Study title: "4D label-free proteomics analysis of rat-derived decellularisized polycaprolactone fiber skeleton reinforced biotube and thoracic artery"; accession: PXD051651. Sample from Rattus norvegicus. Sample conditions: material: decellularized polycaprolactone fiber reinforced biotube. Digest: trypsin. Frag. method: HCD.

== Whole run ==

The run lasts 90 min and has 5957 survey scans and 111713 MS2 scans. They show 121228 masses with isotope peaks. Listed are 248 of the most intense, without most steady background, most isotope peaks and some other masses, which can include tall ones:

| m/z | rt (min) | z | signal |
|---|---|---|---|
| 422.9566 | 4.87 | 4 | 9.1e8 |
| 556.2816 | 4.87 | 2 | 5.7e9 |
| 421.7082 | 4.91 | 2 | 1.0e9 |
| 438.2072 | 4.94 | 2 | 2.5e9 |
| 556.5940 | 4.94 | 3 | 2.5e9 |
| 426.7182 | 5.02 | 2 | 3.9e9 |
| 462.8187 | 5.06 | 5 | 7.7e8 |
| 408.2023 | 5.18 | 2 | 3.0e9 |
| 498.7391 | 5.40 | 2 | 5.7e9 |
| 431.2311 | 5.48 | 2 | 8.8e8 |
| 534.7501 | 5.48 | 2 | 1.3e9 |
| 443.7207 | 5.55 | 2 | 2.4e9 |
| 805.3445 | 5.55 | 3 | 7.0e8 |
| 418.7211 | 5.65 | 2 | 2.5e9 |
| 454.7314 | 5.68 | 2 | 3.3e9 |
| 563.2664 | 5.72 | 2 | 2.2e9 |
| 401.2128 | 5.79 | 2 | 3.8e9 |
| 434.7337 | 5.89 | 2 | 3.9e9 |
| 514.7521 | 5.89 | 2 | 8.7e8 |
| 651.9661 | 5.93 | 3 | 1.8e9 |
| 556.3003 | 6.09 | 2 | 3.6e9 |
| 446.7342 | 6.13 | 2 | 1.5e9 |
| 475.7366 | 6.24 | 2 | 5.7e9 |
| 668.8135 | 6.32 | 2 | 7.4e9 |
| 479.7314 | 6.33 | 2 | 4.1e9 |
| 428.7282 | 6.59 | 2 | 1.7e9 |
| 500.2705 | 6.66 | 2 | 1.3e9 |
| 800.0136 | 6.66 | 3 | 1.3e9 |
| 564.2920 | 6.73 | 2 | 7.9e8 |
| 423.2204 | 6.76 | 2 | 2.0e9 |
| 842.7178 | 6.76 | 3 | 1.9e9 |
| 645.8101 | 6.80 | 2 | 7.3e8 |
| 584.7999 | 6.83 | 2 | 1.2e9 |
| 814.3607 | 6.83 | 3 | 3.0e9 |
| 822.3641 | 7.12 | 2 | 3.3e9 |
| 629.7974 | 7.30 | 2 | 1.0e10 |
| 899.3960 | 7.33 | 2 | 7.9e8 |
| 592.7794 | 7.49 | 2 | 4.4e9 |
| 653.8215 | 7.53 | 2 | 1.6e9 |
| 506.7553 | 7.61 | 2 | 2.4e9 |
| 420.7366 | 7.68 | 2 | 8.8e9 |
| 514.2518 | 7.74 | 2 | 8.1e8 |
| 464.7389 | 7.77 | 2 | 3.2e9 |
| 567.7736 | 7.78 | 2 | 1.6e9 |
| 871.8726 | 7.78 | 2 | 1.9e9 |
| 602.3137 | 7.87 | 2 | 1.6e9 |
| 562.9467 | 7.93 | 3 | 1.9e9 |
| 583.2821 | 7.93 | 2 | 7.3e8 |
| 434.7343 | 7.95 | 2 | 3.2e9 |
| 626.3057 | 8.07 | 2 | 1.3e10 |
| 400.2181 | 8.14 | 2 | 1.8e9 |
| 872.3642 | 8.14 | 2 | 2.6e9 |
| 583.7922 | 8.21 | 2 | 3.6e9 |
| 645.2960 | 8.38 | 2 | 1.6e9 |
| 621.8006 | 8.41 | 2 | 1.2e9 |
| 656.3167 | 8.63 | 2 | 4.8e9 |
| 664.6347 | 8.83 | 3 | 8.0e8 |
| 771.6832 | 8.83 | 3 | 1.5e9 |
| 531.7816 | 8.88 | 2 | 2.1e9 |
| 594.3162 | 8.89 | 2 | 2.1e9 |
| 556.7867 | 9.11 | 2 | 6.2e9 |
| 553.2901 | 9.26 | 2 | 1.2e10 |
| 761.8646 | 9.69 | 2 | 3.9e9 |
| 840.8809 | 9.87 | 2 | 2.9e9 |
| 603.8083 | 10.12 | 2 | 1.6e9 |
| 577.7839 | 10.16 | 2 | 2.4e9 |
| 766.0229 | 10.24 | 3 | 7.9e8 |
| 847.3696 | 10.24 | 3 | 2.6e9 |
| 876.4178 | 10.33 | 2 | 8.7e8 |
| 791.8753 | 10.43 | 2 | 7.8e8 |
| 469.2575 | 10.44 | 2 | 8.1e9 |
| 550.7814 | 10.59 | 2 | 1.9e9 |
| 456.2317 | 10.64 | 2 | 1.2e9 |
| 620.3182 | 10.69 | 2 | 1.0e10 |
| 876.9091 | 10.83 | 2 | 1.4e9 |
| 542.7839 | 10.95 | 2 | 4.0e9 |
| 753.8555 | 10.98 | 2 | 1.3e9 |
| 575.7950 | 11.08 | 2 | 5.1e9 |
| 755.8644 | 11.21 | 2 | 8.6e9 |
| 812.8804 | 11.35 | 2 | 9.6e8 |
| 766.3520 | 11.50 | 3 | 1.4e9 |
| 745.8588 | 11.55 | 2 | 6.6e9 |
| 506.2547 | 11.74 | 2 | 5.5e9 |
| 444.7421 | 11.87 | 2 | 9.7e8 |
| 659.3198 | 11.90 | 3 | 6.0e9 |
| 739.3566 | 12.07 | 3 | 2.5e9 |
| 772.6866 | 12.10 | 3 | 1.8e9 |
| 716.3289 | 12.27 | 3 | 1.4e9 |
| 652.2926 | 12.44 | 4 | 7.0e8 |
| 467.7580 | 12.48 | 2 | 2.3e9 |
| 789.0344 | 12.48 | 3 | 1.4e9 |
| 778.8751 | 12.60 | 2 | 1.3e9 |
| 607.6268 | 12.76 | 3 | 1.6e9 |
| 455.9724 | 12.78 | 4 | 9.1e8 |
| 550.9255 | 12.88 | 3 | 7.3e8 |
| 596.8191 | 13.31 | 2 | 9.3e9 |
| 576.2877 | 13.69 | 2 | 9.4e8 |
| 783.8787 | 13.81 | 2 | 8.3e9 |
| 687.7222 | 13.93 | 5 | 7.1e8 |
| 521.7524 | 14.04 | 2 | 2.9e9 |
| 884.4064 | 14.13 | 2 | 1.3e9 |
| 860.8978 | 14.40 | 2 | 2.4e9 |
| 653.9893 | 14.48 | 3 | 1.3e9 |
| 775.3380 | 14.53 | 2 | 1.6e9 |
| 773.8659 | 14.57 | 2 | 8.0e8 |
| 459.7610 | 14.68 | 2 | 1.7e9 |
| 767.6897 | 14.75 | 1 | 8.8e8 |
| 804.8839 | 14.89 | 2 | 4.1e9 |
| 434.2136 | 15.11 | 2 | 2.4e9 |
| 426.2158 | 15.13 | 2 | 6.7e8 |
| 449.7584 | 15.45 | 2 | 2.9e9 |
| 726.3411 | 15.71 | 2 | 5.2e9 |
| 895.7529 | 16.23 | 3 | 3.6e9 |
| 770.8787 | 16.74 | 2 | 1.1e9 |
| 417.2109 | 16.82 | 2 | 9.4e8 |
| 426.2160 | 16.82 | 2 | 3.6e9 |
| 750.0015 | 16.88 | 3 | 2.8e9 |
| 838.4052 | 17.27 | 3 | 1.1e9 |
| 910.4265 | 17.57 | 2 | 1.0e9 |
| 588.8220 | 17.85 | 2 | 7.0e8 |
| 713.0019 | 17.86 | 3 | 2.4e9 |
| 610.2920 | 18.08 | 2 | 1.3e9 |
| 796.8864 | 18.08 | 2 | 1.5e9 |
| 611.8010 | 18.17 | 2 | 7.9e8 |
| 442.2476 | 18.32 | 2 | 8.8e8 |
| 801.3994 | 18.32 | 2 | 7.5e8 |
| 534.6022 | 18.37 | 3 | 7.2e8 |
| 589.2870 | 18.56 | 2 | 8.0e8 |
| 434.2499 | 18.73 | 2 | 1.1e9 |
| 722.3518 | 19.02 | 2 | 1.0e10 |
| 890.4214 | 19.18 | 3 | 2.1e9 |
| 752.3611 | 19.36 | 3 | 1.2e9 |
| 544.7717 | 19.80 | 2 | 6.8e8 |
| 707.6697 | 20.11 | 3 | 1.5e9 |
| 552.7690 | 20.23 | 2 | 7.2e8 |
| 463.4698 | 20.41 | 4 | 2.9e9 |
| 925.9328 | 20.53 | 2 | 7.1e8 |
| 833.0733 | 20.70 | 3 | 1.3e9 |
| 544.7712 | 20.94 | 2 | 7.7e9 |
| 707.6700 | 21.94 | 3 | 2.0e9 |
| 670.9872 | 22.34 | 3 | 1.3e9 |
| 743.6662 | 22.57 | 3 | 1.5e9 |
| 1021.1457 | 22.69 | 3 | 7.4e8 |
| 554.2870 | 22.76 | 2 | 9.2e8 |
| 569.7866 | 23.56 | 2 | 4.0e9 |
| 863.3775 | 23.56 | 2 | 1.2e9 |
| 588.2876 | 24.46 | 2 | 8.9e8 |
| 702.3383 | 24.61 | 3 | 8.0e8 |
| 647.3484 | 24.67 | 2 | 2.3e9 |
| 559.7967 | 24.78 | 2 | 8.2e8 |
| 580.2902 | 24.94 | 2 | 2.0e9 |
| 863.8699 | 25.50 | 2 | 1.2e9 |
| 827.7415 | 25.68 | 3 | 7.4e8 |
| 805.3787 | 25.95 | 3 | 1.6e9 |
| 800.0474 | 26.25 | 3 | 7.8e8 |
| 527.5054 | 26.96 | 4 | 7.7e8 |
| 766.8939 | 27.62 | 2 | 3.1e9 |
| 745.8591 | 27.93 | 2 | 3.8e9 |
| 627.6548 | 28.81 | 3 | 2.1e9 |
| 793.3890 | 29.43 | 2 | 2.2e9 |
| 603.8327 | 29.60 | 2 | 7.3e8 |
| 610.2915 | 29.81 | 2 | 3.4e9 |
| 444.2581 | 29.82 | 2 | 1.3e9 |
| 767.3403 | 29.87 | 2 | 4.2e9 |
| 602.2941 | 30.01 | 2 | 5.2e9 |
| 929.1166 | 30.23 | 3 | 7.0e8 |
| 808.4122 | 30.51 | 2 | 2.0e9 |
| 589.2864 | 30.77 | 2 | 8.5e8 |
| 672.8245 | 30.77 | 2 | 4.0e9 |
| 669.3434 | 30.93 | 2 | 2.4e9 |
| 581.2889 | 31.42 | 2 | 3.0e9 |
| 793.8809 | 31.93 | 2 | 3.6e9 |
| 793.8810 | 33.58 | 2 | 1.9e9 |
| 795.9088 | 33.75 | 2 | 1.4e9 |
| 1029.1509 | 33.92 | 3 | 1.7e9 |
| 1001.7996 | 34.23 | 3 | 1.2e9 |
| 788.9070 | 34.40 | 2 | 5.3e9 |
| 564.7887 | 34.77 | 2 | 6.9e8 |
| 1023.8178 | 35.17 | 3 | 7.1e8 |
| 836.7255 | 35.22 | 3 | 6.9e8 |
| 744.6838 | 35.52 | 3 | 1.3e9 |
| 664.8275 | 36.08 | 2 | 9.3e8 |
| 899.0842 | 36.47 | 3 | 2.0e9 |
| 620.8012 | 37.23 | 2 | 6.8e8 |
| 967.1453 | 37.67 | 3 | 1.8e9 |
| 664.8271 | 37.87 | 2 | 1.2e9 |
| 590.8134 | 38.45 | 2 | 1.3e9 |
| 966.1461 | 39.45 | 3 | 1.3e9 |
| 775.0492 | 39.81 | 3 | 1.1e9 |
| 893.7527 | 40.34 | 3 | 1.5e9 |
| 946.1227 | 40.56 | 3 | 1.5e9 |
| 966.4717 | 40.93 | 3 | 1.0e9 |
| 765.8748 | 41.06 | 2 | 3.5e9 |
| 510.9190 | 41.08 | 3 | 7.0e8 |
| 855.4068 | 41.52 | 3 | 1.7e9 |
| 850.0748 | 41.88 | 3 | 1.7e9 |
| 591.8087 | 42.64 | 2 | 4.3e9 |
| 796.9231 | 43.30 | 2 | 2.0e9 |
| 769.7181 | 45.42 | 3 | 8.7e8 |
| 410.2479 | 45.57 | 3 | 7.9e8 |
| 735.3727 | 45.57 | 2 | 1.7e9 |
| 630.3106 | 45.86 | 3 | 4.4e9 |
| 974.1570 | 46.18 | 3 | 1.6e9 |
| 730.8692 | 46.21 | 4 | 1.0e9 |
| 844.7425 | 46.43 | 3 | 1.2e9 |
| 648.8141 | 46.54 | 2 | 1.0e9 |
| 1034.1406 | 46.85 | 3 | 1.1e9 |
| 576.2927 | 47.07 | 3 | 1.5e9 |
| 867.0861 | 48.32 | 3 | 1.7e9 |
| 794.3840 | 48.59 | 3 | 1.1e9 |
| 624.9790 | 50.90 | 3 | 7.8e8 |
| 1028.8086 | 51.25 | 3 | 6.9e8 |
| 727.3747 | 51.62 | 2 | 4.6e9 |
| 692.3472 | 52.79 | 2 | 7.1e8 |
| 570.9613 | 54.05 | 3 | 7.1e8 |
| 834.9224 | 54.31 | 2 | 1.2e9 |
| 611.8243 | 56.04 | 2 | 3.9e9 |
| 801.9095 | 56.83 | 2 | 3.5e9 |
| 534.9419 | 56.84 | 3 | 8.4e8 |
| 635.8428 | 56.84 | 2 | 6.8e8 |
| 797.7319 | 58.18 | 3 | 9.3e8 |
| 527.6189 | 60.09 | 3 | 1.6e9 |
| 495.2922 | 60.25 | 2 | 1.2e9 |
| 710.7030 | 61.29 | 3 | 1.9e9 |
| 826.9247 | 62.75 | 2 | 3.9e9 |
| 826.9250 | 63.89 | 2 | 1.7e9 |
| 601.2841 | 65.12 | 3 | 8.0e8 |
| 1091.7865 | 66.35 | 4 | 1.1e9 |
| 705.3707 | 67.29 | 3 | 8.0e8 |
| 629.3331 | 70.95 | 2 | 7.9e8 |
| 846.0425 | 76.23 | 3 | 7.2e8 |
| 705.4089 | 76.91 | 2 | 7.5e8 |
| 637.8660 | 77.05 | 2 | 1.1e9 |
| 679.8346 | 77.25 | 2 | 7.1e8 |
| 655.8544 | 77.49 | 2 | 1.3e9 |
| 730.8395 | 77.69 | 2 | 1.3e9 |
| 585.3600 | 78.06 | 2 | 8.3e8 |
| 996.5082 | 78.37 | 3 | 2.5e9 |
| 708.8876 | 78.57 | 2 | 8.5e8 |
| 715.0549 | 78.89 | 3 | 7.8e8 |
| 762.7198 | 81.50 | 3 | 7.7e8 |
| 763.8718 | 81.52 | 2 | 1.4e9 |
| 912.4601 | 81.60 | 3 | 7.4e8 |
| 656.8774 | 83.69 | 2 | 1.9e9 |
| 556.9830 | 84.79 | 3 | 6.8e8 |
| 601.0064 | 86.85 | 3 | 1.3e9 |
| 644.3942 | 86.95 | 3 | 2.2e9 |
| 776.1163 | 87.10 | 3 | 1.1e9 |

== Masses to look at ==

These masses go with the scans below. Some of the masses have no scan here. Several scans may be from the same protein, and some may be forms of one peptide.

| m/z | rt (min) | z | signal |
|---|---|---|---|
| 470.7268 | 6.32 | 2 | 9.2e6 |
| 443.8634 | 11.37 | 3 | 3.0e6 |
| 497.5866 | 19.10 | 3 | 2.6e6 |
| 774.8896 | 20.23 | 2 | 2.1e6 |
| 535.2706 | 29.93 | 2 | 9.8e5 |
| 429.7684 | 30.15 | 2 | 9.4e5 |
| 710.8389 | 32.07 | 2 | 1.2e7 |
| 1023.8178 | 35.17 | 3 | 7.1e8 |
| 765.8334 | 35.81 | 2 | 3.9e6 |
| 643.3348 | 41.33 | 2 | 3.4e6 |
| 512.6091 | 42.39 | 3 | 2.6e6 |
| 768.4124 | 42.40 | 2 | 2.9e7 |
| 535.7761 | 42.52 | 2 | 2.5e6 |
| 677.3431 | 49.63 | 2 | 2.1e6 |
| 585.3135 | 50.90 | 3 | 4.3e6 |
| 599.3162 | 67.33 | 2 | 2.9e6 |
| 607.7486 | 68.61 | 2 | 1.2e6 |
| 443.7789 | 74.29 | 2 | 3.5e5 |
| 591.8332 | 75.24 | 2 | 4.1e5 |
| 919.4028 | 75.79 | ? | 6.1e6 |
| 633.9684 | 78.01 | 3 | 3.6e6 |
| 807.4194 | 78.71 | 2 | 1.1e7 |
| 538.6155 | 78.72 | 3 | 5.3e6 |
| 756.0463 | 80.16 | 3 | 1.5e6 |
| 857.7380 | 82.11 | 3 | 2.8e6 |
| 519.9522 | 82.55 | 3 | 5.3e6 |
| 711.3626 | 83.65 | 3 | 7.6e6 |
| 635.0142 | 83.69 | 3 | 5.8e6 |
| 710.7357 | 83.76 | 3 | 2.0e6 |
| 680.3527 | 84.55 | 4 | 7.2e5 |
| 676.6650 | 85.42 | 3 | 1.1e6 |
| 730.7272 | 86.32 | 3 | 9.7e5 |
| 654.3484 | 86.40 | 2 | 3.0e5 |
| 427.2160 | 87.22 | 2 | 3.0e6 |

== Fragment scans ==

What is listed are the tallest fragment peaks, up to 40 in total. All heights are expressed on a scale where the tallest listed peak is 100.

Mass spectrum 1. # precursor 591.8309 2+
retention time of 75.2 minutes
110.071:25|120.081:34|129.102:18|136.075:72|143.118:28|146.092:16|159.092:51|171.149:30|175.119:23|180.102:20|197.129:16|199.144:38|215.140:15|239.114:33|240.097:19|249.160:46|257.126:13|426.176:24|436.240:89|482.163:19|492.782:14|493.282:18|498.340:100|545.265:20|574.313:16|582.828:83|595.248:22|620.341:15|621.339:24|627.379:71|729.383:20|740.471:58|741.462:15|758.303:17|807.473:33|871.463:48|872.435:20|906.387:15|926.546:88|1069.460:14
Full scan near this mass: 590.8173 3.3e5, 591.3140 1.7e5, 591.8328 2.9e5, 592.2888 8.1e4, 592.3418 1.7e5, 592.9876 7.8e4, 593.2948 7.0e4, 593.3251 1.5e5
Ions assigned: y1 at 175.119; y4 at 498.340; y5 at 627.379; y6 at 740.471; y7 at 926.546; b2 at 257.126; b2-H2O at 239.114; b2-NH3 at 240.097; b3-NH3 at 426.176; precursor-H2O^2 at 582.828; immonium W at 159.092
Peptide matches:
#1 QQWLEPLLR (highly likely, 90%)
From: Acyl-CoA dehydrogenase family member 11 (Acad11, B3DMA2)

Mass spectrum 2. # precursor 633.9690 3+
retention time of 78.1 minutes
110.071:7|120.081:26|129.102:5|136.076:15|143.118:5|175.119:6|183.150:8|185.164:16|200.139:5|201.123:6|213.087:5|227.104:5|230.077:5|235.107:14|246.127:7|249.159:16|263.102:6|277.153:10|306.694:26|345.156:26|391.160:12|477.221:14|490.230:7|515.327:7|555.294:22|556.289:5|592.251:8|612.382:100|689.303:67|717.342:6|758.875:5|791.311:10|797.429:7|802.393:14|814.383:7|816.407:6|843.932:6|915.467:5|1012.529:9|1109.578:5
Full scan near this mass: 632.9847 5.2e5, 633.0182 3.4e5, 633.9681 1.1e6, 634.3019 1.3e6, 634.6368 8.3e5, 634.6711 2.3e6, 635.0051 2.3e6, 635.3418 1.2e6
Ions assigned: y1 at 175.119; y4 at 477.221; y5 at 592.251; y6 at 689.303; y6^2 at 345.156; y7 at 802.393; y8 at 915.467; y9 at 1012.529; y10 at 1109.578; y10^2 at 555.294; b2 at 263.102; b3 at 391.160; b4 at 490.230; b7 at 791.311; a2 at 235.107; int(PD) at 213.087; int(EP) at 227.104; immonium F at 120.081
Peptide matches:
#1 DFQVGDEPPILPDMGNR (almost certain, 99%)
From: Transmembrane emp24 domain-containing protein 3 (Tmed3, Q6AY25)

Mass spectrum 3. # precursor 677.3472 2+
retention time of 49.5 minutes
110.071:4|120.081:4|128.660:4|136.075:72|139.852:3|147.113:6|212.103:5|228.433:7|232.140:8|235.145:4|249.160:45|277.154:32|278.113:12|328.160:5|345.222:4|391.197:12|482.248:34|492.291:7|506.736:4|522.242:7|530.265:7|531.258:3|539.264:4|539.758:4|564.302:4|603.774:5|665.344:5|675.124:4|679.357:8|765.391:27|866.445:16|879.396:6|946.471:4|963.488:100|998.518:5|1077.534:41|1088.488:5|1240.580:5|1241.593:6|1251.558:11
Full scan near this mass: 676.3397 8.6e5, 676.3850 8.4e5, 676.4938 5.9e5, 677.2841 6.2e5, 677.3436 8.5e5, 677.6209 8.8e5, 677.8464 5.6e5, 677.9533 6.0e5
Ions assigned: y2 at 232.140; y3 at 345.222; y4 at 492.291; y7 at 765.391; y8 at 866.445; y9 at 963.488; y9^2 at 482.248; y10 at 1077.534; y10^2 at 539.264; y11 at 1240.580; b2 at 277.154; b3 at 391.197; y9-NH3 at 946.471; y10-H2O^2 at 530.265; a2 at 249.160; int(NP) at 212.103; int(YN) at 278.113; immonium F at 120.081; immonium Y at 136.075; y11+i at 1241.593
Peptide matches:
#1 IYNPTSGEFLGR (highly likely, 90%)
From: Sodium/potassium-transporting ATPase subunit beta-3 (Atp1b3, Q63377)

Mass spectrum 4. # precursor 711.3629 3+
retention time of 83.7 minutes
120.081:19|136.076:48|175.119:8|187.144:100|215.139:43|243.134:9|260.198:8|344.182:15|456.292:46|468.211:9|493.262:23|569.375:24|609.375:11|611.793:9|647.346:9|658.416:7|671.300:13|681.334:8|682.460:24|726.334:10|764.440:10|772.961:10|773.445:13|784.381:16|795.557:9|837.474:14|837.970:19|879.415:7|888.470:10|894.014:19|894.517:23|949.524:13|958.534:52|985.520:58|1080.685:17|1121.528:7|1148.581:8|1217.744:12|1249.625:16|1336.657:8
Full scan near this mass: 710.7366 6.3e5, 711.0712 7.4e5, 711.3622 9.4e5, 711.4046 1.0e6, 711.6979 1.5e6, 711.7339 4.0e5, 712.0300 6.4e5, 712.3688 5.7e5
Ions assigned: y2 at 260.198; y6 at 658.416; y7 at 773.445; y8 at 888.470; y9 at 985.520; y9^2 at 493.262; y10 at 1148.581; y11 at 1249.625; b6 at 671.300; b7 at 784.381; b4-H2O at 468.211; immonium Y at 136.076
Peptide matches:
#1 EENIANIVTYPDDGLIDLK (almost certain, 99%)
From: Sodium/potassium-transporting ATPase subunit beta-3 (Atp1b3, Q63377)
Another precursor seems to contribute: TLELEQAQHGDLLLLPALR (3+), giving y1 at 175.119; b2 at 215.139; b3 at 344.182; y4 at 456.292; y5 at 569.375; y6 at 682.460; y10 at 1080.685; y11 at 1217.744

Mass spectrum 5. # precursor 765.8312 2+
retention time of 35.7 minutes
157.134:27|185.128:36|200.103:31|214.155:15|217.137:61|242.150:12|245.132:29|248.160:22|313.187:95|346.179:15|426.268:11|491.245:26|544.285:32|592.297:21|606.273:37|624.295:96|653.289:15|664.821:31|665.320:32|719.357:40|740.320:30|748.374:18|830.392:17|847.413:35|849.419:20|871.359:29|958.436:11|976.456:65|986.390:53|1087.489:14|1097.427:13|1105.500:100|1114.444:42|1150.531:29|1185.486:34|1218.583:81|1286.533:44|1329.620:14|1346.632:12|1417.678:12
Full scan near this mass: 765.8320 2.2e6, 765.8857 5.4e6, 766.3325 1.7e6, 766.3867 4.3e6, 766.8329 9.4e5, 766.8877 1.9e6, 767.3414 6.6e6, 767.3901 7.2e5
Ions assigned: y5 at 653.289; y6 at 740.320; y7 at 871.359; y8 at 986.390; y9 at 1114.444; y10 at 1185.486; y11 at 1286.533; b2 at 245.132; b3 at 346.179; y9-NH3 at 1097.427; a2 at 217.137
Peptide matches:
#1 MLTAQDMSYDEAR (almost certain, 99%)
From: Spectrin beta chain (Sptbn1, A6JQC5)
Another precursor seems to contribute: IAQLEEQLDNETK (2+), giving b2 at 185.128; y2 at 248.160; b3 at 313.187; b4 at 426.268; y4 at 491.245; y5 at 606.273; y6 at 719.357; y7 at 847.413; y8 at 976.456; y9 at 1105.500; y10 at 1218.583; y12 at 1417.678

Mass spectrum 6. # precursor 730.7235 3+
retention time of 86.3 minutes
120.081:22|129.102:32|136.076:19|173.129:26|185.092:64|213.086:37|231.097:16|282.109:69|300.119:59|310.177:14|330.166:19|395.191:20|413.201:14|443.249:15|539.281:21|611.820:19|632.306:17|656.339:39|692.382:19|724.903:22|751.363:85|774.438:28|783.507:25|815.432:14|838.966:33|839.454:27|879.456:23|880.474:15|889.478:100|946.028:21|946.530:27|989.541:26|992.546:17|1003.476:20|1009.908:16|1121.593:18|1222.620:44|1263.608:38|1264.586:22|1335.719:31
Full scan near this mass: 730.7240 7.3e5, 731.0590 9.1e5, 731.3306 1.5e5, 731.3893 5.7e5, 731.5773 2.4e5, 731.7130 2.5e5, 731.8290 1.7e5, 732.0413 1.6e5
Ions assigned: y2 at 310.177; y4 at 539.281; y6 at 751.363; y7 at 879.456; y8 at 992.546; y9 at 1121.593; y10 at 1222.620; y10^2 at 611.820; y11 at 1335.719; y12^2 at 724.903; y13^2 at 774.438; y14^2 at 838.966; y15^2 at 889.478; y16^2 at 946.028; y17^2 at 989.541; y18^3 at 692.382; b2 at 213.086; b3 at 300.119; b4 at 413.201; y1-H2O at 129.102; y15-H2O^2 at 880.474; b3-H2O at 282.109; b4-H2O at 395.191; a2 at 185.092; int(TE) at 231.097; int(TEV) at 330.166; int(LTEV) at 443.249; immonium Y at 136.076; y16^2+i at 946.530
Peptide matches:
#1 DPSLTEVLLTELKPDTQYK (almost certain, 99%)
From: protein-tyrosine-phosphatase (Ptprj, A0A0G2JXZ9)

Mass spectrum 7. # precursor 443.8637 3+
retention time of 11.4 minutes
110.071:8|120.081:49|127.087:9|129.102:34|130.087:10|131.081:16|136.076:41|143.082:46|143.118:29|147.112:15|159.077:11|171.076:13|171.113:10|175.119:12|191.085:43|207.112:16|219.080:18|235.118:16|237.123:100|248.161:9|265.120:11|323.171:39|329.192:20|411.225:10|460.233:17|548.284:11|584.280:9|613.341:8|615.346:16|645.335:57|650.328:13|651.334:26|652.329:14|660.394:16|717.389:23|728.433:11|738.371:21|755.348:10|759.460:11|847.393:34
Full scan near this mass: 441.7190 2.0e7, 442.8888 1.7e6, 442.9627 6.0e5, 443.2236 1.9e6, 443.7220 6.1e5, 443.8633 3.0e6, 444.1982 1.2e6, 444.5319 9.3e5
Ions assigned: y1 at 147.112; y3 at 411.225; y4 at 548.284; y5 at 645.335; y5^2 at 323.171; y7 at 847.393; b2 at 265.120; y1-H2O at 129.102; y1-NH3 at 130.087; a2 at 237.123; immonium H at 110.071; immonium Y at 136.076
Peptide matches:
#1 TYSMSDPHTYK (almost certain, 99%)
From: Sodium/potassium-transporting ATPase subunit beta-3 (Atp1b3, Q63377)

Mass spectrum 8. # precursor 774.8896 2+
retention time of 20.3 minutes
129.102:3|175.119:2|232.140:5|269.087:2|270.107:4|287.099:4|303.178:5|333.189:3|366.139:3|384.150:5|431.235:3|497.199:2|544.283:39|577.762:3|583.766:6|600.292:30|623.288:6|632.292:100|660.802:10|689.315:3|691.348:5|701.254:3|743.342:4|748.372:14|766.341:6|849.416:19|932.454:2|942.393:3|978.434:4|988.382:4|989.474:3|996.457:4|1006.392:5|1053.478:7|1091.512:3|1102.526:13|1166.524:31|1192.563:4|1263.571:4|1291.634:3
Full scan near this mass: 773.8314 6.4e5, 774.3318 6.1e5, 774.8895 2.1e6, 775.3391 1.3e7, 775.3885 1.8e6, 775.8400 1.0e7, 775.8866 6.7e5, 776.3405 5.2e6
Ions assigned: y1 at 175.119; y3 at 333.189; y8 at 978.434; y9 at 1091.512; y10 at 1192.563; y11 at 1291.634
Peptide matches:
#1 KEVTIEC[Carbamidomethyl]QIDGTR (almost certain, 99%)
From: Sodium/potassium-transporting ATPase subunit beta-3 (Atp1b3, Q63377)

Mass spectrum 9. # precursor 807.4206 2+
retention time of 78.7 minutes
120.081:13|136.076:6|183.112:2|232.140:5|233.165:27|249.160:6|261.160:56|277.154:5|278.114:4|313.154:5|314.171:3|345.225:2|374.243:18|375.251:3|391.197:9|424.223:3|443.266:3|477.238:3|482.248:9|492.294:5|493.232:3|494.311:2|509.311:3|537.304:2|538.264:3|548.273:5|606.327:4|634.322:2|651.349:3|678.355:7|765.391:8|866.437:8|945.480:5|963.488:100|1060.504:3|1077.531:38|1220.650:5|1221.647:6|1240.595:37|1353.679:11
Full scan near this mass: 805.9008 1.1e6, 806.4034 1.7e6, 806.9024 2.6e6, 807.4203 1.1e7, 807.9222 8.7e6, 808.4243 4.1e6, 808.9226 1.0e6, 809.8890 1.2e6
Compared with scan 3, this peptide measures about 260.15 Da heavier. The peaks in common include that scan's y3, y4, y7, y8, y9, y9^2, y10 and y11. Shifted by that mass: scan 3's b2 to 537.304 (b4 here), b3 to 651.349 (b5 here).
Ions assigned: y2 at 232.140; y3 at 345.225; y4 at 492.294; y6 at 678.355; y7 at 765.391; y8 at 866.437; y9 at 963.488; y9^2 at 482.248; y10 at 1077.531; y11 at 1240.595; y12 at 1353.679; b2 at 261.160; b3 at 374.243; b4 at 537.304; b5 at 651.349; y9-H2O at 945.480; y10-NH3 at 1060.504; b5-NH3 at 634.322; a2 at 233.165; a4 at 509.311; int(IY-CO) at 249.160; int(IY) at 277.154; int(YN) at 278.114; int(IYN) at 391.197; int(FIY) at 424.223; int(FIYN) at 538.264; immonium F at 120.081; immonium Y at 136.076
Peptide matches:
#1 LFIYNPTSGEFLGR (almost certain, 99%)
From: Sodium/potassium-transporting ATPase subunit beta-3 (Atp1b3, Q63377)

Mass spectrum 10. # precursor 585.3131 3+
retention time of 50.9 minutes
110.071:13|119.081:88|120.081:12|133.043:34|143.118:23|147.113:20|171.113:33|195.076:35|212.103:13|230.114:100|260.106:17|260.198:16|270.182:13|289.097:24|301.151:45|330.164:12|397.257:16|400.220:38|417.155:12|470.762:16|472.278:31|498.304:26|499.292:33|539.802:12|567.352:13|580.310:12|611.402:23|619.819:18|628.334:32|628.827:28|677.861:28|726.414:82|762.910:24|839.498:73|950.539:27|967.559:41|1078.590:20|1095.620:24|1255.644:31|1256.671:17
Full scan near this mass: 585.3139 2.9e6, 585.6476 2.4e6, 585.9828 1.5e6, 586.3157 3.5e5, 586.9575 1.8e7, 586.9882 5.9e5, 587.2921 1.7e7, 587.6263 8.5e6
Ions assigned: y1 at 147.113; y2 at 260.198; y3 at 397.257; y4 at 498.304; y6 at 726.414; y7 at 839.498; y8 at 967.559; y9 at 1095.620; y10 at 1255.644; y10^2 at 628.334; y11^2 at 677.861; y13^2 at 762.910; b2 at 230.114; b3 at 301.151; b4 at 400.220; b5 at 499.292; y8-NH3 at 950.539; y9-NH3 at 1078.590; y9-NH3^2 at 539.802; y10-NH3^2 at 619.819; b2-H2O at 212.103; int(AV-CO) at 143.118; int(AV) at 171.113; int(VC[Carbamidomethyl]) at 260.106; int(AVV) at 270.182; int(C[Carbamidomethyl]Q) at 289.097; int(DLT) at 330.164; int(C[Carbamidomethyl]QQ) at 417.155; immonium H at 110.071; immonium C(cam) at 133.043
Peptide matches:
#1 TQAVVC[Carbamidomethyl]QQLDLTHLK (almost certain, 99%)
From: ATP-binding cassette sub-family E member 1 (Abce1, A6IYH8)

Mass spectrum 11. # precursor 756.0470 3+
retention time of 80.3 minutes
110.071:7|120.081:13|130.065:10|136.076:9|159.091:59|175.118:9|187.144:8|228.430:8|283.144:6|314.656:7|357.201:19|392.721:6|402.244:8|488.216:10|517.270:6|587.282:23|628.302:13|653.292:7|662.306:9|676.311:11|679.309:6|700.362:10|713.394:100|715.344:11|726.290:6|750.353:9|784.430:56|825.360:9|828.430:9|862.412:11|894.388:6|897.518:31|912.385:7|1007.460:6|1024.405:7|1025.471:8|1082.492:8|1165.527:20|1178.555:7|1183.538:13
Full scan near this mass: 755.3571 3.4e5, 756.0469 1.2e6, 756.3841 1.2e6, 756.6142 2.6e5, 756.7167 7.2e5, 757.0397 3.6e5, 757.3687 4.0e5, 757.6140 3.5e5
Ions assigned: y1 at 175.118; y3 at 402.244; y4 at 517.270; y6 at 713.394; y6^2 at 357.201; y7 at 784.430; y7^2 at 392.721; y8 at 897.518; b6 at 726.290; b7 at 825.360; b8 at 912.385; b9 at 1025.471; b10 at 1082.492; b11 at 1183.538; b9-H2O at 1007.460; b11-H2O at 1165.527; b12-H2O^2 at 676.311; immonium H at 110.071; immonium W at 159.091
Peptide matches:
#1 AWHSEDVSLGTWLAPVDVQR (almost certain, 99%)
From: Hexosyltransferase (B3galt6, D3ZQC1)

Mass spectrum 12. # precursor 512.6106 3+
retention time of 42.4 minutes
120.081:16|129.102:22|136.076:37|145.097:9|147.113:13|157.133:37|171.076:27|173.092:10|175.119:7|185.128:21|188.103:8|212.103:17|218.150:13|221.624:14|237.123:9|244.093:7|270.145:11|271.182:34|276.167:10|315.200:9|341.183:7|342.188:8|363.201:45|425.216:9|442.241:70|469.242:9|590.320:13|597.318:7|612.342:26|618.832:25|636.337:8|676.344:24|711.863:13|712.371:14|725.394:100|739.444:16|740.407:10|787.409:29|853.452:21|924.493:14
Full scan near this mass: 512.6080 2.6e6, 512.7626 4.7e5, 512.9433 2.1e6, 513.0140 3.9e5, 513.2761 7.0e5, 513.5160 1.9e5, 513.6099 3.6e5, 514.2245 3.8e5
Ions assigned: y1 at 147.113; y2 at 218.150; y7 at 739.444; y11^2 at 590.320; y12^2 at 618.832; y13^2 at 676.344; y14^2 at 711.863; b2 at 185.128; y1-H2O at 129.102; a2 at 157.133; int(ADG) at 244.093; y14^2+i at 712.371
Peptide matches:
#1 LADGPDEVHLSAIAK (highly likely, 90%)
From: Acyl-CoA dehydrogenase family member 11 (Acad11, B3DMA2)

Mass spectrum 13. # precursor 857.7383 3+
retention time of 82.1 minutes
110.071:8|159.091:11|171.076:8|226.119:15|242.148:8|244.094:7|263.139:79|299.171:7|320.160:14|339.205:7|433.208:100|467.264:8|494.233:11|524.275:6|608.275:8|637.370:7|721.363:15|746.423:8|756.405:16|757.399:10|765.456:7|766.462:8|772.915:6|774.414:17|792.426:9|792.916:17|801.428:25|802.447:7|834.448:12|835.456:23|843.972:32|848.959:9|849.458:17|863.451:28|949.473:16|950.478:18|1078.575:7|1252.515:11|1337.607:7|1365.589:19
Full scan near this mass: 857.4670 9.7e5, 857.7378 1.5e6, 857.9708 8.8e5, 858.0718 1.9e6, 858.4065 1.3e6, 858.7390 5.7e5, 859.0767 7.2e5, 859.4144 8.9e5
Ions assigned: no assignments
Peptide matches: no confident match

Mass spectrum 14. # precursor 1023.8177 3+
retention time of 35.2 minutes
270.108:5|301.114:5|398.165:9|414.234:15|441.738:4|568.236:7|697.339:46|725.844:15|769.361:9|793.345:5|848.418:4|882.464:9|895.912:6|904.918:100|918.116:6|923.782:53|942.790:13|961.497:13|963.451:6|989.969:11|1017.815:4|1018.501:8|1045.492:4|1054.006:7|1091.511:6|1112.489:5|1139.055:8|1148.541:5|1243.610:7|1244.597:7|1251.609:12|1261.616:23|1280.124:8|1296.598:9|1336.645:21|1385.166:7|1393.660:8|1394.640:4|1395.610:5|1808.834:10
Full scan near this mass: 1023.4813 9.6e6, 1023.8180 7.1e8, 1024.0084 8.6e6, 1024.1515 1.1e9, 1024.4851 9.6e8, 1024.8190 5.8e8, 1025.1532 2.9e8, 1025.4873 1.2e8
Ions assigned: no assignments
Peptide matches: no reliable match

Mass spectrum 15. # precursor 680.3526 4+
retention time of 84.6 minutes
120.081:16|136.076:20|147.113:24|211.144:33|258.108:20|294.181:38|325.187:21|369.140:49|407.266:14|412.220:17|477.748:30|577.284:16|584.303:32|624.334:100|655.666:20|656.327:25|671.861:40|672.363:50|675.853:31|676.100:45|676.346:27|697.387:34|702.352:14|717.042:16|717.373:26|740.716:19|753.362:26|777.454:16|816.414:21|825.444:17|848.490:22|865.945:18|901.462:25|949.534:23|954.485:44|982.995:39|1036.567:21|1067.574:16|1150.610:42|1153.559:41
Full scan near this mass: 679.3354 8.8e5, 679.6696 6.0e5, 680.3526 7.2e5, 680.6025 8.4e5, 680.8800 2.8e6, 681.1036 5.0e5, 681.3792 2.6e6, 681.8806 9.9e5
Ions assigned: y10 at 1153.559; y10^2 at 577.284; y12^2 at 702.352; y14^2 at 816.414; y15^2 at 865.945; y16^2 at 901.462; y17^2 at 982.995; y17^3 at 655.666; y19^3 at 717.042; y20^3 at 740.716; b2 at 258.108; b3-NH3 at 369.140; precursor-H2O^4 at 675.853; precursor-NH3^4 at 676.100; immonium Y at 136.076; precursor-NH3^4+i at 676.346; y19^3+i at 717.373
Peptide matches:
#1 QEQLAAIYAVLDHLPEANHTSLER (highly likely, 90%)
From: Unconventional myosin-IXb (Myo9b, Q63358)

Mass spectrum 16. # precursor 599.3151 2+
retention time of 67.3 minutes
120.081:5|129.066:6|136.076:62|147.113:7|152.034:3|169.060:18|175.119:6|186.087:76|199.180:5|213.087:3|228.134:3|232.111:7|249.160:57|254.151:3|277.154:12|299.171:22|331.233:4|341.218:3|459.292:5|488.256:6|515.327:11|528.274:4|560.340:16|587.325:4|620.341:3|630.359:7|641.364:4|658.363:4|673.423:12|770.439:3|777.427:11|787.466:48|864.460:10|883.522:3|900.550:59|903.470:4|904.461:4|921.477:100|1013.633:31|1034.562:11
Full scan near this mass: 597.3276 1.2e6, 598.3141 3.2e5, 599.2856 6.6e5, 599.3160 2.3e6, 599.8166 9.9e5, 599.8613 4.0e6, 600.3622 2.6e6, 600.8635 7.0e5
Ions assigned: y1 at 175.119; y4 at 515.327; y5 at 630.359; y6 at 777.427; y7 at 864.460; y8 at 921.477; y9 at 1034.562; b2 at 277.154; y8-H2O at 903.470; y8-NH3 at 904.461; a2 at 249.160; int(NI) at 228.134; int(NII) at 341.218; immonium F at 120.081; immonium Y at 136.076
Peptide matches:
#1 YLGSFDNIIR (almost certain, 99%)
From: 3-dehydrosphinganine reductase (Kdsr, A0A8I6AMK1)

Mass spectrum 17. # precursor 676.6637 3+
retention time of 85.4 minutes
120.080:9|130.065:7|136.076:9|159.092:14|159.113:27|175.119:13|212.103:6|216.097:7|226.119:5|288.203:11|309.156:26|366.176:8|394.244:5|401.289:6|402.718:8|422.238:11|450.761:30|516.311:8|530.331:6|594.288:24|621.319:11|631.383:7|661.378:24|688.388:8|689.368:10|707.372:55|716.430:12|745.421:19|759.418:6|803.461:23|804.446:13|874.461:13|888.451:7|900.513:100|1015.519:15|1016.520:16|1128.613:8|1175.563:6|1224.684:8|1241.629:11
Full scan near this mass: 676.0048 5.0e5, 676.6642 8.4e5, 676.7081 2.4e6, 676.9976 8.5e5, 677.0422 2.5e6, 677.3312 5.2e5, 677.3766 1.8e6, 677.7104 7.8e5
Ions assigned: y1 at 175.119; y2 at 288.203; y3 at 401.289; y4 at 530.331; y5 at 631.383; y6 at 745.421; y7 at 874.461; y9 at 1175.563; a2 at 159.113; immonium F at 120.080; immonium Y at 136.076; immonium W at 159.092
Peptide matches:
#1 SVN[Deamidated]GLAFYDWENTELIR (about even, 60%)
#2 SVNGLAFYDWENTELIR via the M+1 peak (less likely, 30%)
Deamidation and a 13C precursor both add about 1 Da.
From: Coatomer subunit beta' (Copb2, O35142)

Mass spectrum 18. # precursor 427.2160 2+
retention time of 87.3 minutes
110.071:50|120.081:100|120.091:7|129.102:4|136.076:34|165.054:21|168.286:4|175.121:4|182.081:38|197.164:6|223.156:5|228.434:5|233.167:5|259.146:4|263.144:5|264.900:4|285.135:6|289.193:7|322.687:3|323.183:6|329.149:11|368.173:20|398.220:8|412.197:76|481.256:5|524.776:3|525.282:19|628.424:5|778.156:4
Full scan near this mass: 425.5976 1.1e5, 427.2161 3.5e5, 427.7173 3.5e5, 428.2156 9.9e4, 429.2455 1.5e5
Ions assigned: no assignments
Peptide matches: unassigned

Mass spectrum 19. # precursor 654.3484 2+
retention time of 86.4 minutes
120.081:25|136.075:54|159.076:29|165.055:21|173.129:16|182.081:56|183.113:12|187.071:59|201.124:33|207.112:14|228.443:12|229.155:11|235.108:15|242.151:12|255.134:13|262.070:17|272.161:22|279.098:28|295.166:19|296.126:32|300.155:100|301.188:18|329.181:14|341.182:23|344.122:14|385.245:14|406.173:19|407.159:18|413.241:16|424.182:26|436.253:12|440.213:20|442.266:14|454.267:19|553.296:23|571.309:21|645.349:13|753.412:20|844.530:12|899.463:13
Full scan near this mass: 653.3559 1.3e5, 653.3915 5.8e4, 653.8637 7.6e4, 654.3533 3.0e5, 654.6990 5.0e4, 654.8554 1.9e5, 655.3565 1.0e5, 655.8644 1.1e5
Ions assigned: y1 at 182.081; y2 at 296.126; y3 at 424.182; b2 at 187.071; b3 at 300.155; b4 at 413.241; b6 at 571.309; y2-NH3 at 279.098; y3-H2O at 406.173; y3-NH3 at 407.159; b6-H2O at 553.296; b8-H2O at 753.412; a2 at 159.076; a3 at 272.161; a4 at 385.245; precursor-H2O^2 at 645.349; int(LS-CO) at 173.129; int(LS-H2O) at 183.113; int(LS) at 201.124; int(IQ) at 242.151; int(SIQ) at 329.181; int(LSIQ) at 442.266; immonium Y at 136.075
Peptide matches:
#1 DALLSALSIQNY (almost certain, 99%)
From: Spectrin beta chain (Sptbn1, A6JQC5)

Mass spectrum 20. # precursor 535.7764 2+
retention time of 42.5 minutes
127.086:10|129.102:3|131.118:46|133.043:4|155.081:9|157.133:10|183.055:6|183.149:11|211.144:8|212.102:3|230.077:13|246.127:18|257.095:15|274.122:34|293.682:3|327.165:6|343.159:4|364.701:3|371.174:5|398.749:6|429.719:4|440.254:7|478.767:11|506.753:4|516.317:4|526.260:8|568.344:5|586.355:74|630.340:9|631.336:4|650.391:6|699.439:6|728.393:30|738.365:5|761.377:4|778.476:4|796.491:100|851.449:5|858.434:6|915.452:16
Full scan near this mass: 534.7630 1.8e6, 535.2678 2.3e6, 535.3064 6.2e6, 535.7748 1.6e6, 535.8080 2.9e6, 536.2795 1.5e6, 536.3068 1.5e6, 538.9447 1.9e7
Ions assigned: y4 at 516.317; y5 at 631.336; y6 at 728.393; y6^2 at 364.701; b2 at 230.077; b3 at 343.159
Peptide matches:
#1 NDIPDLEVR (highly likely, 90%)
From: Interferon-induced protein with tetratricopeptide repeats 1 (Ifit1, F1LPS6)
Another precursor seems to contribute: IC[Carbamidomethyl]PLPGTALK (2+), giving b2 at 274.122; b3 at 371.174; y6 at 586.355; y7 at 699.439; y8 at 796.491

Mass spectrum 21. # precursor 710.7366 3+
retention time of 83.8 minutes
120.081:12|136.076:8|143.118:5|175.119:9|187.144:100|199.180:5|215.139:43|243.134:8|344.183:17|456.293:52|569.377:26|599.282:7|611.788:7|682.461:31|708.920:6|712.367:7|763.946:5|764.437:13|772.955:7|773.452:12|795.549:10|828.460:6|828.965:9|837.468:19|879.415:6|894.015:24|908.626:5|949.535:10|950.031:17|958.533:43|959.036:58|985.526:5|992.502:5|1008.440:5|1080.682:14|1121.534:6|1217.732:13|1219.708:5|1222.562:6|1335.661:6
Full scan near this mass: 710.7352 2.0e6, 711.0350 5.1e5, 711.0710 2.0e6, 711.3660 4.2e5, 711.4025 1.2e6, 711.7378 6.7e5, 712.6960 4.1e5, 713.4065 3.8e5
Ions assigned: y1 at 175.119; y4 at 456.293; y5 at 569.377; y6 at 682.461; y7 at 795.549; y8 at 908.626; y10 at 1080.682; y11 at 1217.732; y13^2 at 708.920; y14^2 at 772.955; y15^2 at 837.468; y16^2 at 894.015; y17^2 at 958.533; b2 at 215.139; b3 at 344.183; b11 at 1222.562; b11^2 at 611.788; b12 at 1335.661; y14-H2O^2 at 763.946; y14-NH3^2 at 764.437; y15-H2O^2 at 828.460; y17-H2O^2 at 949.535; y17-NH3^2 at 950.031; b15-H2O^2 at 828.965; a2 at 187.144; int(LE) at 243.134; y14^2+i at 773.452; y17^2+i at 959.036
Peptide matches:
#1 TLELEQAQHGDLLLLPALR (almost certain, 99%)
From: Hexosyltransferase (B3galt6, D3ZQC1)

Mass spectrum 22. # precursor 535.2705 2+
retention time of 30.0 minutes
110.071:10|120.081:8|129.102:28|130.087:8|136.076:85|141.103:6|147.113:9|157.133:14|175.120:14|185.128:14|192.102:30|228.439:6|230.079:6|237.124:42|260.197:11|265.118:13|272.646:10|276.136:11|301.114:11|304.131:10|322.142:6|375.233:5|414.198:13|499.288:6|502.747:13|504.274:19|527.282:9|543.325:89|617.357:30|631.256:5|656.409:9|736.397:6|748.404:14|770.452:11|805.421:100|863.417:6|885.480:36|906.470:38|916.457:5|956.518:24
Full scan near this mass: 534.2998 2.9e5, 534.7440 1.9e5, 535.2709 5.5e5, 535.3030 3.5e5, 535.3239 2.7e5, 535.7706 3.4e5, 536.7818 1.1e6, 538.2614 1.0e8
Ions assigned: y1 at 175.120; y3 at 375.233; y4 at 504.274; y5 at 617.357; y6 at 748.404; y7 at 805.421; y8 at 906.470; b2 at 265.118; b3 at 322.142; b3-H2O at 304.131; a2 at 237.124; immonium Y at 136.076
Peptide matches:
#1 YTGMLETVR (almost certain, 99%)
From: Unconventional myosin-IXb (Myo9b, Q63358) (or a close relative)

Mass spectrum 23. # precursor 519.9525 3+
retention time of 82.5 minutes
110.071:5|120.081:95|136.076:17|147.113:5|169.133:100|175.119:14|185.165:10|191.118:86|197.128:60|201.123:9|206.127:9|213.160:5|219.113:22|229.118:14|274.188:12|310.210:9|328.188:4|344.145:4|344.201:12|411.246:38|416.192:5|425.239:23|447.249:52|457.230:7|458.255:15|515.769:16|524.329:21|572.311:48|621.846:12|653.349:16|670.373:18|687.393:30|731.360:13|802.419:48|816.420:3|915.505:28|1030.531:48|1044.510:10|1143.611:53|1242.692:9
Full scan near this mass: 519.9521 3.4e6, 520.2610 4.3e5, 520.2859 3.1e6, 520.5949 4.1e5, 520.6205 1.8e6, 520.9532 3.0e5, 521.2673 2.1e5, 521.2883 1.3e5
Ions assigned: y1 at 175.119; y2 at 274.188; y3 at 411.246; y3^2 at 206.127; y4 at 524.329; y5 at 687.393; y5^2 at 344.201; y6 at 802.419; y7 at 915.505; y7^2 at 458.255; y8 at 1030.531; y8^2 at 515.769; y9 at 1143.611; y9^2 at 572.311; y10 at 1242.692; y10^2 at 621.846; y11^2 at 670.373; y11^3 at 447.249; b2 at 219.113; a2 at 191.118; int(PV-CO) at 169.133; int(VL-CO) at 185.165; int(PV) at 197.128; int(LD-CO) at 201.123; int(VL) at 213.160; int(LD) at 229.118; int(PVL) at 310.210; int(VLD) at 328.188; int(DID) at 344.145; int(PVLD) at 425.239; int(LDID) at 457.230; int(PVLDID) at 653.349; immonium H at 110.071; immonium F at 120.081; immonium Y at 136.076
Peptide matches:
#1 AFPVLDIDYLHVR (almost certain, 99%)
From: Sodium/hydrogen exchanger 1 (Slc9a1, P26431)

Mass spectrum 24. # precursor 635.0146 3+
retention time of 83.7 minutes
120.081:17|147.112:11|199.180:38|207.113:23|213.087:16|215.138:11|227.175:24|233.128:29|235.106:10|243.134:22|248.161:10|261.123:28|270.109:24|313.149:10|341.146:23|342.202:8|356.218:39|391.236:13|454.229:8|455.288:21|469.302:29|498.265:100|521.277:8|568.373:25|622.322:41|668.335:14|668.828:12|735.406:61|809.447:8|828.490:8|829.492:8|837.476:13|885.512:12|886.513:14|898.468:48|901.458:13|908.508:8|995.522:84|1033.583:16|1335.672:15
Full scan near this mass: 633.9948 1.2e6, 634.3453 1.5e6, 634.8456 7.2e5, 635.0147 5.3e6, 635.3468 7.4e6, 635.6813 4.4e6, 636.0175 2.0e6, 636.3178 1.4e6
Ions assigned: y1 at 147.112; y2 at 248.161; y4 at 521.277; y5 at 622.322; y6 at 735.406; y7 at 898.468; y8 at 995.522; y8^2 at 498.265; y12 at 1335.672; y12^2 at 668.335; b2 at 227.175; b3 at 356.218; b4 at 469.302; b5 at 568.373; b8 at 837.476; b9 at 908.508; a2 at 199.180; int(PD) at 213.087; int(IT) at 215.138; int(PY-CO) at 233.128; int(IE) at 243.134; int(PY) at 261.123; int(PDG) at 270.109; int(PDGA) at 341.146; int(ELV) at 342.202; int(IELV) at 455.288
Peptide matches:
#1 IIELVPDGAPYITC[Carbamidomethyl]ITK (almost certain, 99%)
From: Sodium/potassium-transporting ATPase subunit beta-3 (Atp1b3, Q63377)

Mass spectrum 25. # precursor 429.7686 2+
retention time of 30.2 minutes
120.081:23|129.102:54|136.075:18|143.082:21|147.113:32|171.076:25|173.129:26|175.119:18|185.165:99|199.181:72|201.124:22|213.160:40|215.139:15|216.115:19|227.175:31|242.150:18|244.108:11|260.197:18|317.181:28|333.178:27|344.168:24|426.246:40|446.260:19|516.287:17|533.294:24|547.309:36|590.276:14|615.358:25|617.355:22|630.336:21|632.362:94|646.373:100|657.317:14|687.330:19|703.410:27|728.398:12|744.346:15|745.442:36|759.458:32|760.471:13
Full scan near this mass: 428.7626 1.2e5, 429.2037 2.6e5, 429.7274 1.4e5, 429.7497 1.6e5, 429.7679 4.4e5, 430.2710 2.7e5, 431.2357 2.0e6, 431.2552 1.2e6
Ions assigned: y1 at 147.113; y3 at 333.178; y4 at 446.260; y5 at 533.294; y6 at 646.373; y7 at 759.458; b2 at 213.160; y1-H2O at 129.102; a2 at 185.165
Peptide matches:
#1 VLLSLGEK (almost certain, 99%)
From: Pyrin (Mefv, Q9JJ25)

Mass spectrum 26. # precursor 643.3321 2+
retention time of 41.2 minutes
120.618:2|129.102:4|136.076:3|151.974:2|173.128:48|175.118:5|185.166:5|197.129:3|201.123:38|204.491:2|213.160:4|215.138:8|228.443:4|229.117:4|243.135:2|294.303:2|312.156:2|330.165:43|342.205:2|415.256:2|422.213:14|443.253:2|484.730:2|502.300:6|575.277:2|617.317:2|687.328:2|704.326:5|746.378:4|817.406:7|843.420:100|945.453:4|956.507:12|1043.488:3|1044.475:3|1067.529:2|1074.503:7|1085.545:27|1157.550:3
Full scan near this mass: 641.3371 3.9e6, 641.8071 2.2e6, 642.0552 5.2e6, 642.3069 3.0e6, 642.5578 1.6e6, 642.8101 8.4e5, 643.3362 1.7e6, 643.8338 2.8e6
Ions assigned: y1 at 175.118; y4 at 502.300; y7 at 843.420; y7^2 at 422.213; y8 at 956.507; y9 at 1085.545; b2 at 201.123; b3 at 330.165; b4 at 443.253; y9-H2O at 1067.529; b3-H2O at 312.156; a2 at 173.128; a4 at 415.256; int(EI-CO) at 215.138; int(VE) at 229.117; int(EI) at 243.135
Peptide matches:
#1 TVEIPEDEVVR (almost certain, 99%)
From: Protein LYRIC (Mtdh, Q9Z1W6)

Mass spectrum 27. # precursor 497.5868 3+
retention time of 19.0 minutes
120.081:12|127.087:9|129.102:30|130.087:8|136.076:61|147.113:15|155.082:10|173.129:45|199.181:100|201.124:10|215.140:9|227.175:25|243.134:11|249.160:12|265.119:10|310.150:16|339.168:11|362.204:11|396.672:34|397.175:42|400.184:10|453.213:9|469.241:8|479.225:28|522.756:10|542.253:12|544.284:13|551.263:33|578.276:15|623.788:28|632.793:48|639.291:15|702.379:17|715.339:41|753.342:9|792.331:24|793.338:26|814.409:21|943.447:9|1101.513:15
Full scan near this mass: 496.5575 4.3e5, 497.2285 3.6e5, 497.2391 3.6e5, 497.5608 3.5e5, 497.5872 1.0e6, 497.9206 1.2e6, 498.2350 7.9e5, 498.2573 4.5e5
Ions assigned: y1 at 147.113; y3 at 362.204; y5 at 578.276; y6 at 715.339; y7 at 814.409; y8 at 943.447; y9^2 at 522.756; y10 at 1101.513; y10^2 at 551.263; y11^2 at 632.793; b2 at 227.175; y1-H2O at 129.102; y1-NH3 at 130.087; y10-H2O^2 at 542.253; y11-H2O^2 at 623.788; a2 at 199.181; int(VHTD) at 453.213; immonium Y at 136.076
Peptide matches:
#1 LLYGTEVHTDTNK (almost certain, 99%)
From: Chloride intracellular channel protein 1 (Clic1, Q6MG61)

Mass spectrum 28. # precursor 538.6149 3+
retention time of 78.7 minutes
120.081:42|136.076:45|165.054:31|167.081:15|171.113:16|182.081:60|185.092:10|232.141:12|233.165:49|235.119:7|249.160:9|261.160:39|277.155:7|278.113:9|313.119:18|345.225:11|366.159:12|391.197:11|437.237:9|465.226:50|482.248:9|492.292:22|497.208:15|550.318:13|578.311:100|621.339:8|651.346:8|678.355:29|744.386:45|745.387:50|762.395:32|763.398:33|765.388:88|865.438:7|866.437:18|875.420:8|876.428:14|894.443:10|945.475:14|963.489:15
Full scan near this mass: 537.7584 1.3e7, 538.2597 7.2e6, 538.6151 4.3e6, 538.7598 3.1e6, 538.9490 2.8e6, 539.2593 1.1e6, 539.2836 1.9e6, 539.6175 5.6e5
Same neutral mass as scan 9, at another charge and at about the same time. The peaks in common include that scan's y2, y3, y4, y6, y7, y8, y9 and y9^2.
Ions assigned: y2 at 232.141; y3 at 345.225; y4 at 492.292; y5 at 621.339; y6 at 678.355; y7 at 765.388; y8 at 866.437; y9 at 963.489; y9^2 at 482.248; b2 at 261.160; b5 at 651.346; y9-H2O at 945.475; a2 at 233.165; int(LG) at 171.113; int(IY-CO) at 249.160; int(IY) at 277.155; int(YN) at 278.113; int(IYN) at 391.197; immonium F at 120.081; immonium Y at 136.076
Peptide matches:
#1 LFIYNPTSGEFLGR (almost certain, 99%)
From: Sodium/potassium-transporting ATPase subunit beta-3 (Atp1b3, Q63377)

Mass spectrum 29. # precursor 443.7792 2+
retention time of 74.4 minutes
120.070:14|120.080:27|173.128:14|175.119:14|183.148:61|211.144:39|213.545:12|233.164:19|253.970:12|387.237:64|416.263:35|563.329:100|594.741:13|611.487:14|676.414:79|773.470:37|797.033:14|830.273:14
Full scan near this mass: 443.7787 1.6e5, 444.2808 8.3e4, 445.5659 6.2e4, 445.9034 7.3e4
Ions assigned: y1 at 175.119; y4 at 416.263; y5 at 563.329; y6 at 676.414; y7 at 773.470; y7^2 at 387.237; b2 at 211.144; a2 at 183.148; immonium F at 120.080
Peptide matches:
#1 LPLFGLAR (almost certain, 99%)
From: Periaxin (Prx, Q63425)

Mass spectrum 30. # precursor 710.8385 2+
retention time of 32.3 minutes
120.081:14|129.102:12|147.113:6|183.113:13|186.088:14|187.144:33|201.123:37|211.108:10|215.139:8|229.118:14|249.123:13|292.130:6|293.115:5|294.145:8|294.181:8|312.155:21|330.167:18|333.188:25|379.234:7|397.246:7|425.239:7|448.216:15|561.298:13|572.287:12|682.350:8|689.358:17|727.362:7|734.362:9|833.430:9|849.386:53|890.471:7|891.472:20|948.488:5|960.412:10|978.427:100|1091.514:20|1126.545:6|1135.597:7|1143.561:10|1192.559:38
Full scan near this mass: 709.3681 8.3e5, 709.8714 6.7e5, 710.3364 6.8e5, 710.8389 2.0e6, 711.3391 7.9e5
Relative to scan 8, this peptide measures about 128.10 Da lighter. Shared peaks include that scan's y3, y8, y9 and y10.
Ions assigned: y3 at 333.188; y4 at 448.216; y5 at 561.298; y6 at 689.358; y7 at 849.386; y8 at 978.427; y9 at 1091.514; y10 at 1192.559; b2 at 229.118; b3 at 330.167; b5 at 572.287; y8-H2O at 960.412; b2-H2O at 211.108; b3-H2O at 312.155; b4-H2O at 425.239; a2 at 201.123; int(TI-CO) at 187.144; int(TI) at 215.139
Peptide matches:
#1 EVTIEC[Carbamidomethyl]QIDGTR (almost certain, 99%)
From: Sodium/potassium-transporting ATPase subunit beta-3 (Atp1b3, Q63377)

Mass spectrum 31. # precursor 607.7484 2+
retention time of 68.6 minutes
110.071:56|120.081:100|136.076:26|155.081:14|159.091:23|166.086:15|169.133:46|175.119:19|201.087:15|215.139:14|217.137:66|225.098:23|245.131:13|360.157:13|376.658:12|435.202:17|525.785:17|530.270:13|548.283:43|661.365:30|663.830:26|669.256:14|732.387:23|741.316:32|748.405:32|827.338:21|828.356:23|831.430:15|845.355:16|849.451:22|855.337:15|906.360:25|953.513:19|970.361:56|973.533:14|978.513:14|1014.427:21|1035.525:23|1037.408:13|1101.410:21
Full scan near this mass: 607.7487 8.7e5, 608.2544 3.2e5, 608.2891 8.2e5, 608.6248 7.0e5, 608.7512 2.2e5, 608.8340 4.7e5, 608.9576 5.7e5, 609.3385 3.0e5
Ions assigned: y5 at 669.256; y6 at 855.337; y7 at 970.361; y8 at 1101.410; b2 at 245.131; b3 at 360.157; y7-CH4SO at 906.360; y8-CH4SO at 1037.408; a2 at 217.137; immonium W at 159.091
Peptide matches:
#1 IMDWMDEM[Oxidation]K (more likely than not, 70%)
#2 IMDWM[Oxidation]DEMK (less likely, 30%)
The doubt is over which residue is modified.
From: Spectrin beta chain (Sptbn1, A6JQC5)

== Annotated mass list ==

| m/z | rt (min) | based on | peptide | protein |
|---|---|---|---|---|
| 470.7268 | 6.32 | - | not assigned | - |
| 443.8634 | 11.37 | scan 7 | TYSMSDPHTYK | Atp1b3 |
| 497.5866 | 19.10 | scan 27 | LLYGTEVHTDTNK | Clic1 |
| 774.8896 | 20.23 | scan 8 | KEVTIEC[Carbamidomethyl]QIDGTR | Atp1b3 |
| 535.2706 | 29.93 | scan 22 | YTGMLETVR | Myo9b (or a close relative) |
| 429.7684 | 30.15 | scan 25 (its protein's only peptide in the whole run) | VLLSLGEK | Mefv (rests on one peptide) |
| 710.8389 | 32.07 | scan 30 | EVTIEC[Carbamidomethyl]QIDGTR | Atp1b3 |
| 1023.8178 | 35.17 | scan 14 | not assigned | - |
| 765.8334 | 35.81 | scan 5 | MLTAQDMSYDEAR | Sptbn1 |
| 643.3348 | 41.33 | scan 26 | TVEIPEDEVVR | Mtdh |
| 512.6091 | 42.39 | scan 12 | LADGPDEVHLSAIAK | Acad11 |
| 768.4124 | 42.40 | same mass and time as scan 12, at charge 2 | LADGPDEVHLSAIAK | Acad11 |
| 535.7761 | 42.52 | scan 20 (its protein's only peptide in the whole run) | NDIPDLEVR | Ifit1 (rests on one peptide) |
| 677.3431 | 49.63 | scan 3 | IYNPTSGEFLGR | Atp1b3 |
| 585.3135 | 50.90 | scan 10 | TQAVVC[Carbamidomethyl]QQLDLTHLK | Abce1 |
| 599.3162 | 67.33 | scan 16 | YLGSFDNIIR | Kdsr |
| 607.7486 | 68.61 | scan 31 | IMDWMDEM[Oxidation]K (site uncertain) | Sptbn1 |
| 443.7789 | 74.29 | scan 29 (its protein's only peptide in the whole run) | LPLFGLAR | Prx (rests on one peptide) |
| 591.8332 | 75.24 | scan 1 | QQWLEPLLR | Acad11 |
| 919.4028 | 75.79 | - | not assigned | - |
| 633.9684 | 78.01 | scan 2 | DFQVGDEPPILPDMGNR | Tmed3 |
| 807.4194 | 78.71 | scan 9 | LFIYNPTSGEFLGR | Atp1b3 |
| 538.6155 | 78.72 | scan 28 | LFIYNPTSGEFLGR | Atp1b3 |
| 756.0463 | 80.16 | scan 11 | AWHSEDVSLGTWLAPVDVQR | B3galt6 |
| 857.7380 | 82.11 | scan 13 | not assigned | - |
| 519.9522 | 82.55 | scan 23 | AFPVLDIDYLHVR | Slc9a1 |
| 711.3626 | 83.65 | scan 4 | EENIANIVTYPDDGLIDLK | Atp1b3 |
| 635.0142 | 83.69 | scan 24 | IIELVPDGAPYITC[Carbamidomethyl]ITK | Atp1b3 |
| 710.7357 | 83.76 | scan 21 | TLELEQAQHGDLLLLPALR | B3galt6 |
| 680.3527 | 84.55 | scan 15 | QEQLAAIYAVLDHLPEANHTSLER | Myo9b |
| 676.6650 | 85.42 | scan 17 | SVN[Deamidated]GLAFYDWENTELIR (uncertain) | Copb2 |
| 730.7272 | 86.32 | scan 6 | DPSLTEVLLTELKPDTQYK | Ptprj |
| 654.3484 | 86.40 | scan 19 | DALLSALSIQNY | Sptbn1 |
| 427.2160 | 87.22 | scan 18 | not assigned | - |

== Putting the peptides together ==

- Scans 1 and 12: 2 peptides of Acyl-CoA dehydrogenase family member 11 (Acad11, B3DMA2). These scans cover residues 488-496 and 751-765 of its 779 residues.
- Scans 3, 4, 7, 8, 9, 24, 28 and 30: 7 peptides of Sodium/potassium-transporting ATPase subunit beta-3 (Atp1b3, Q63377). These scans cover residues 18-31, 94-104, 178-213 and 244-256 of its 279 residues.
- Scans 5, 19 and 31: 3 peptides of Spectrin beta chain (Sptbn1, A6JQC5). These scans cover residues 540-548, 949-960 and 1295-1307 of its 2363 residues.
- Scans 11 and 21: 2 peptides of Hexosyltransferase (B3galt6, D3ZQC1). These scans cover residues 104-122 and 233-252 of its 325 residues.
- Scans 15 and 22: 2 peptides of Unconventional myosin-IXb (Myo9b, Q63358). These scans cover residues 876-884 and 1761-1784 of its 1980 residues. 1 of the peptides could also come from a close relative.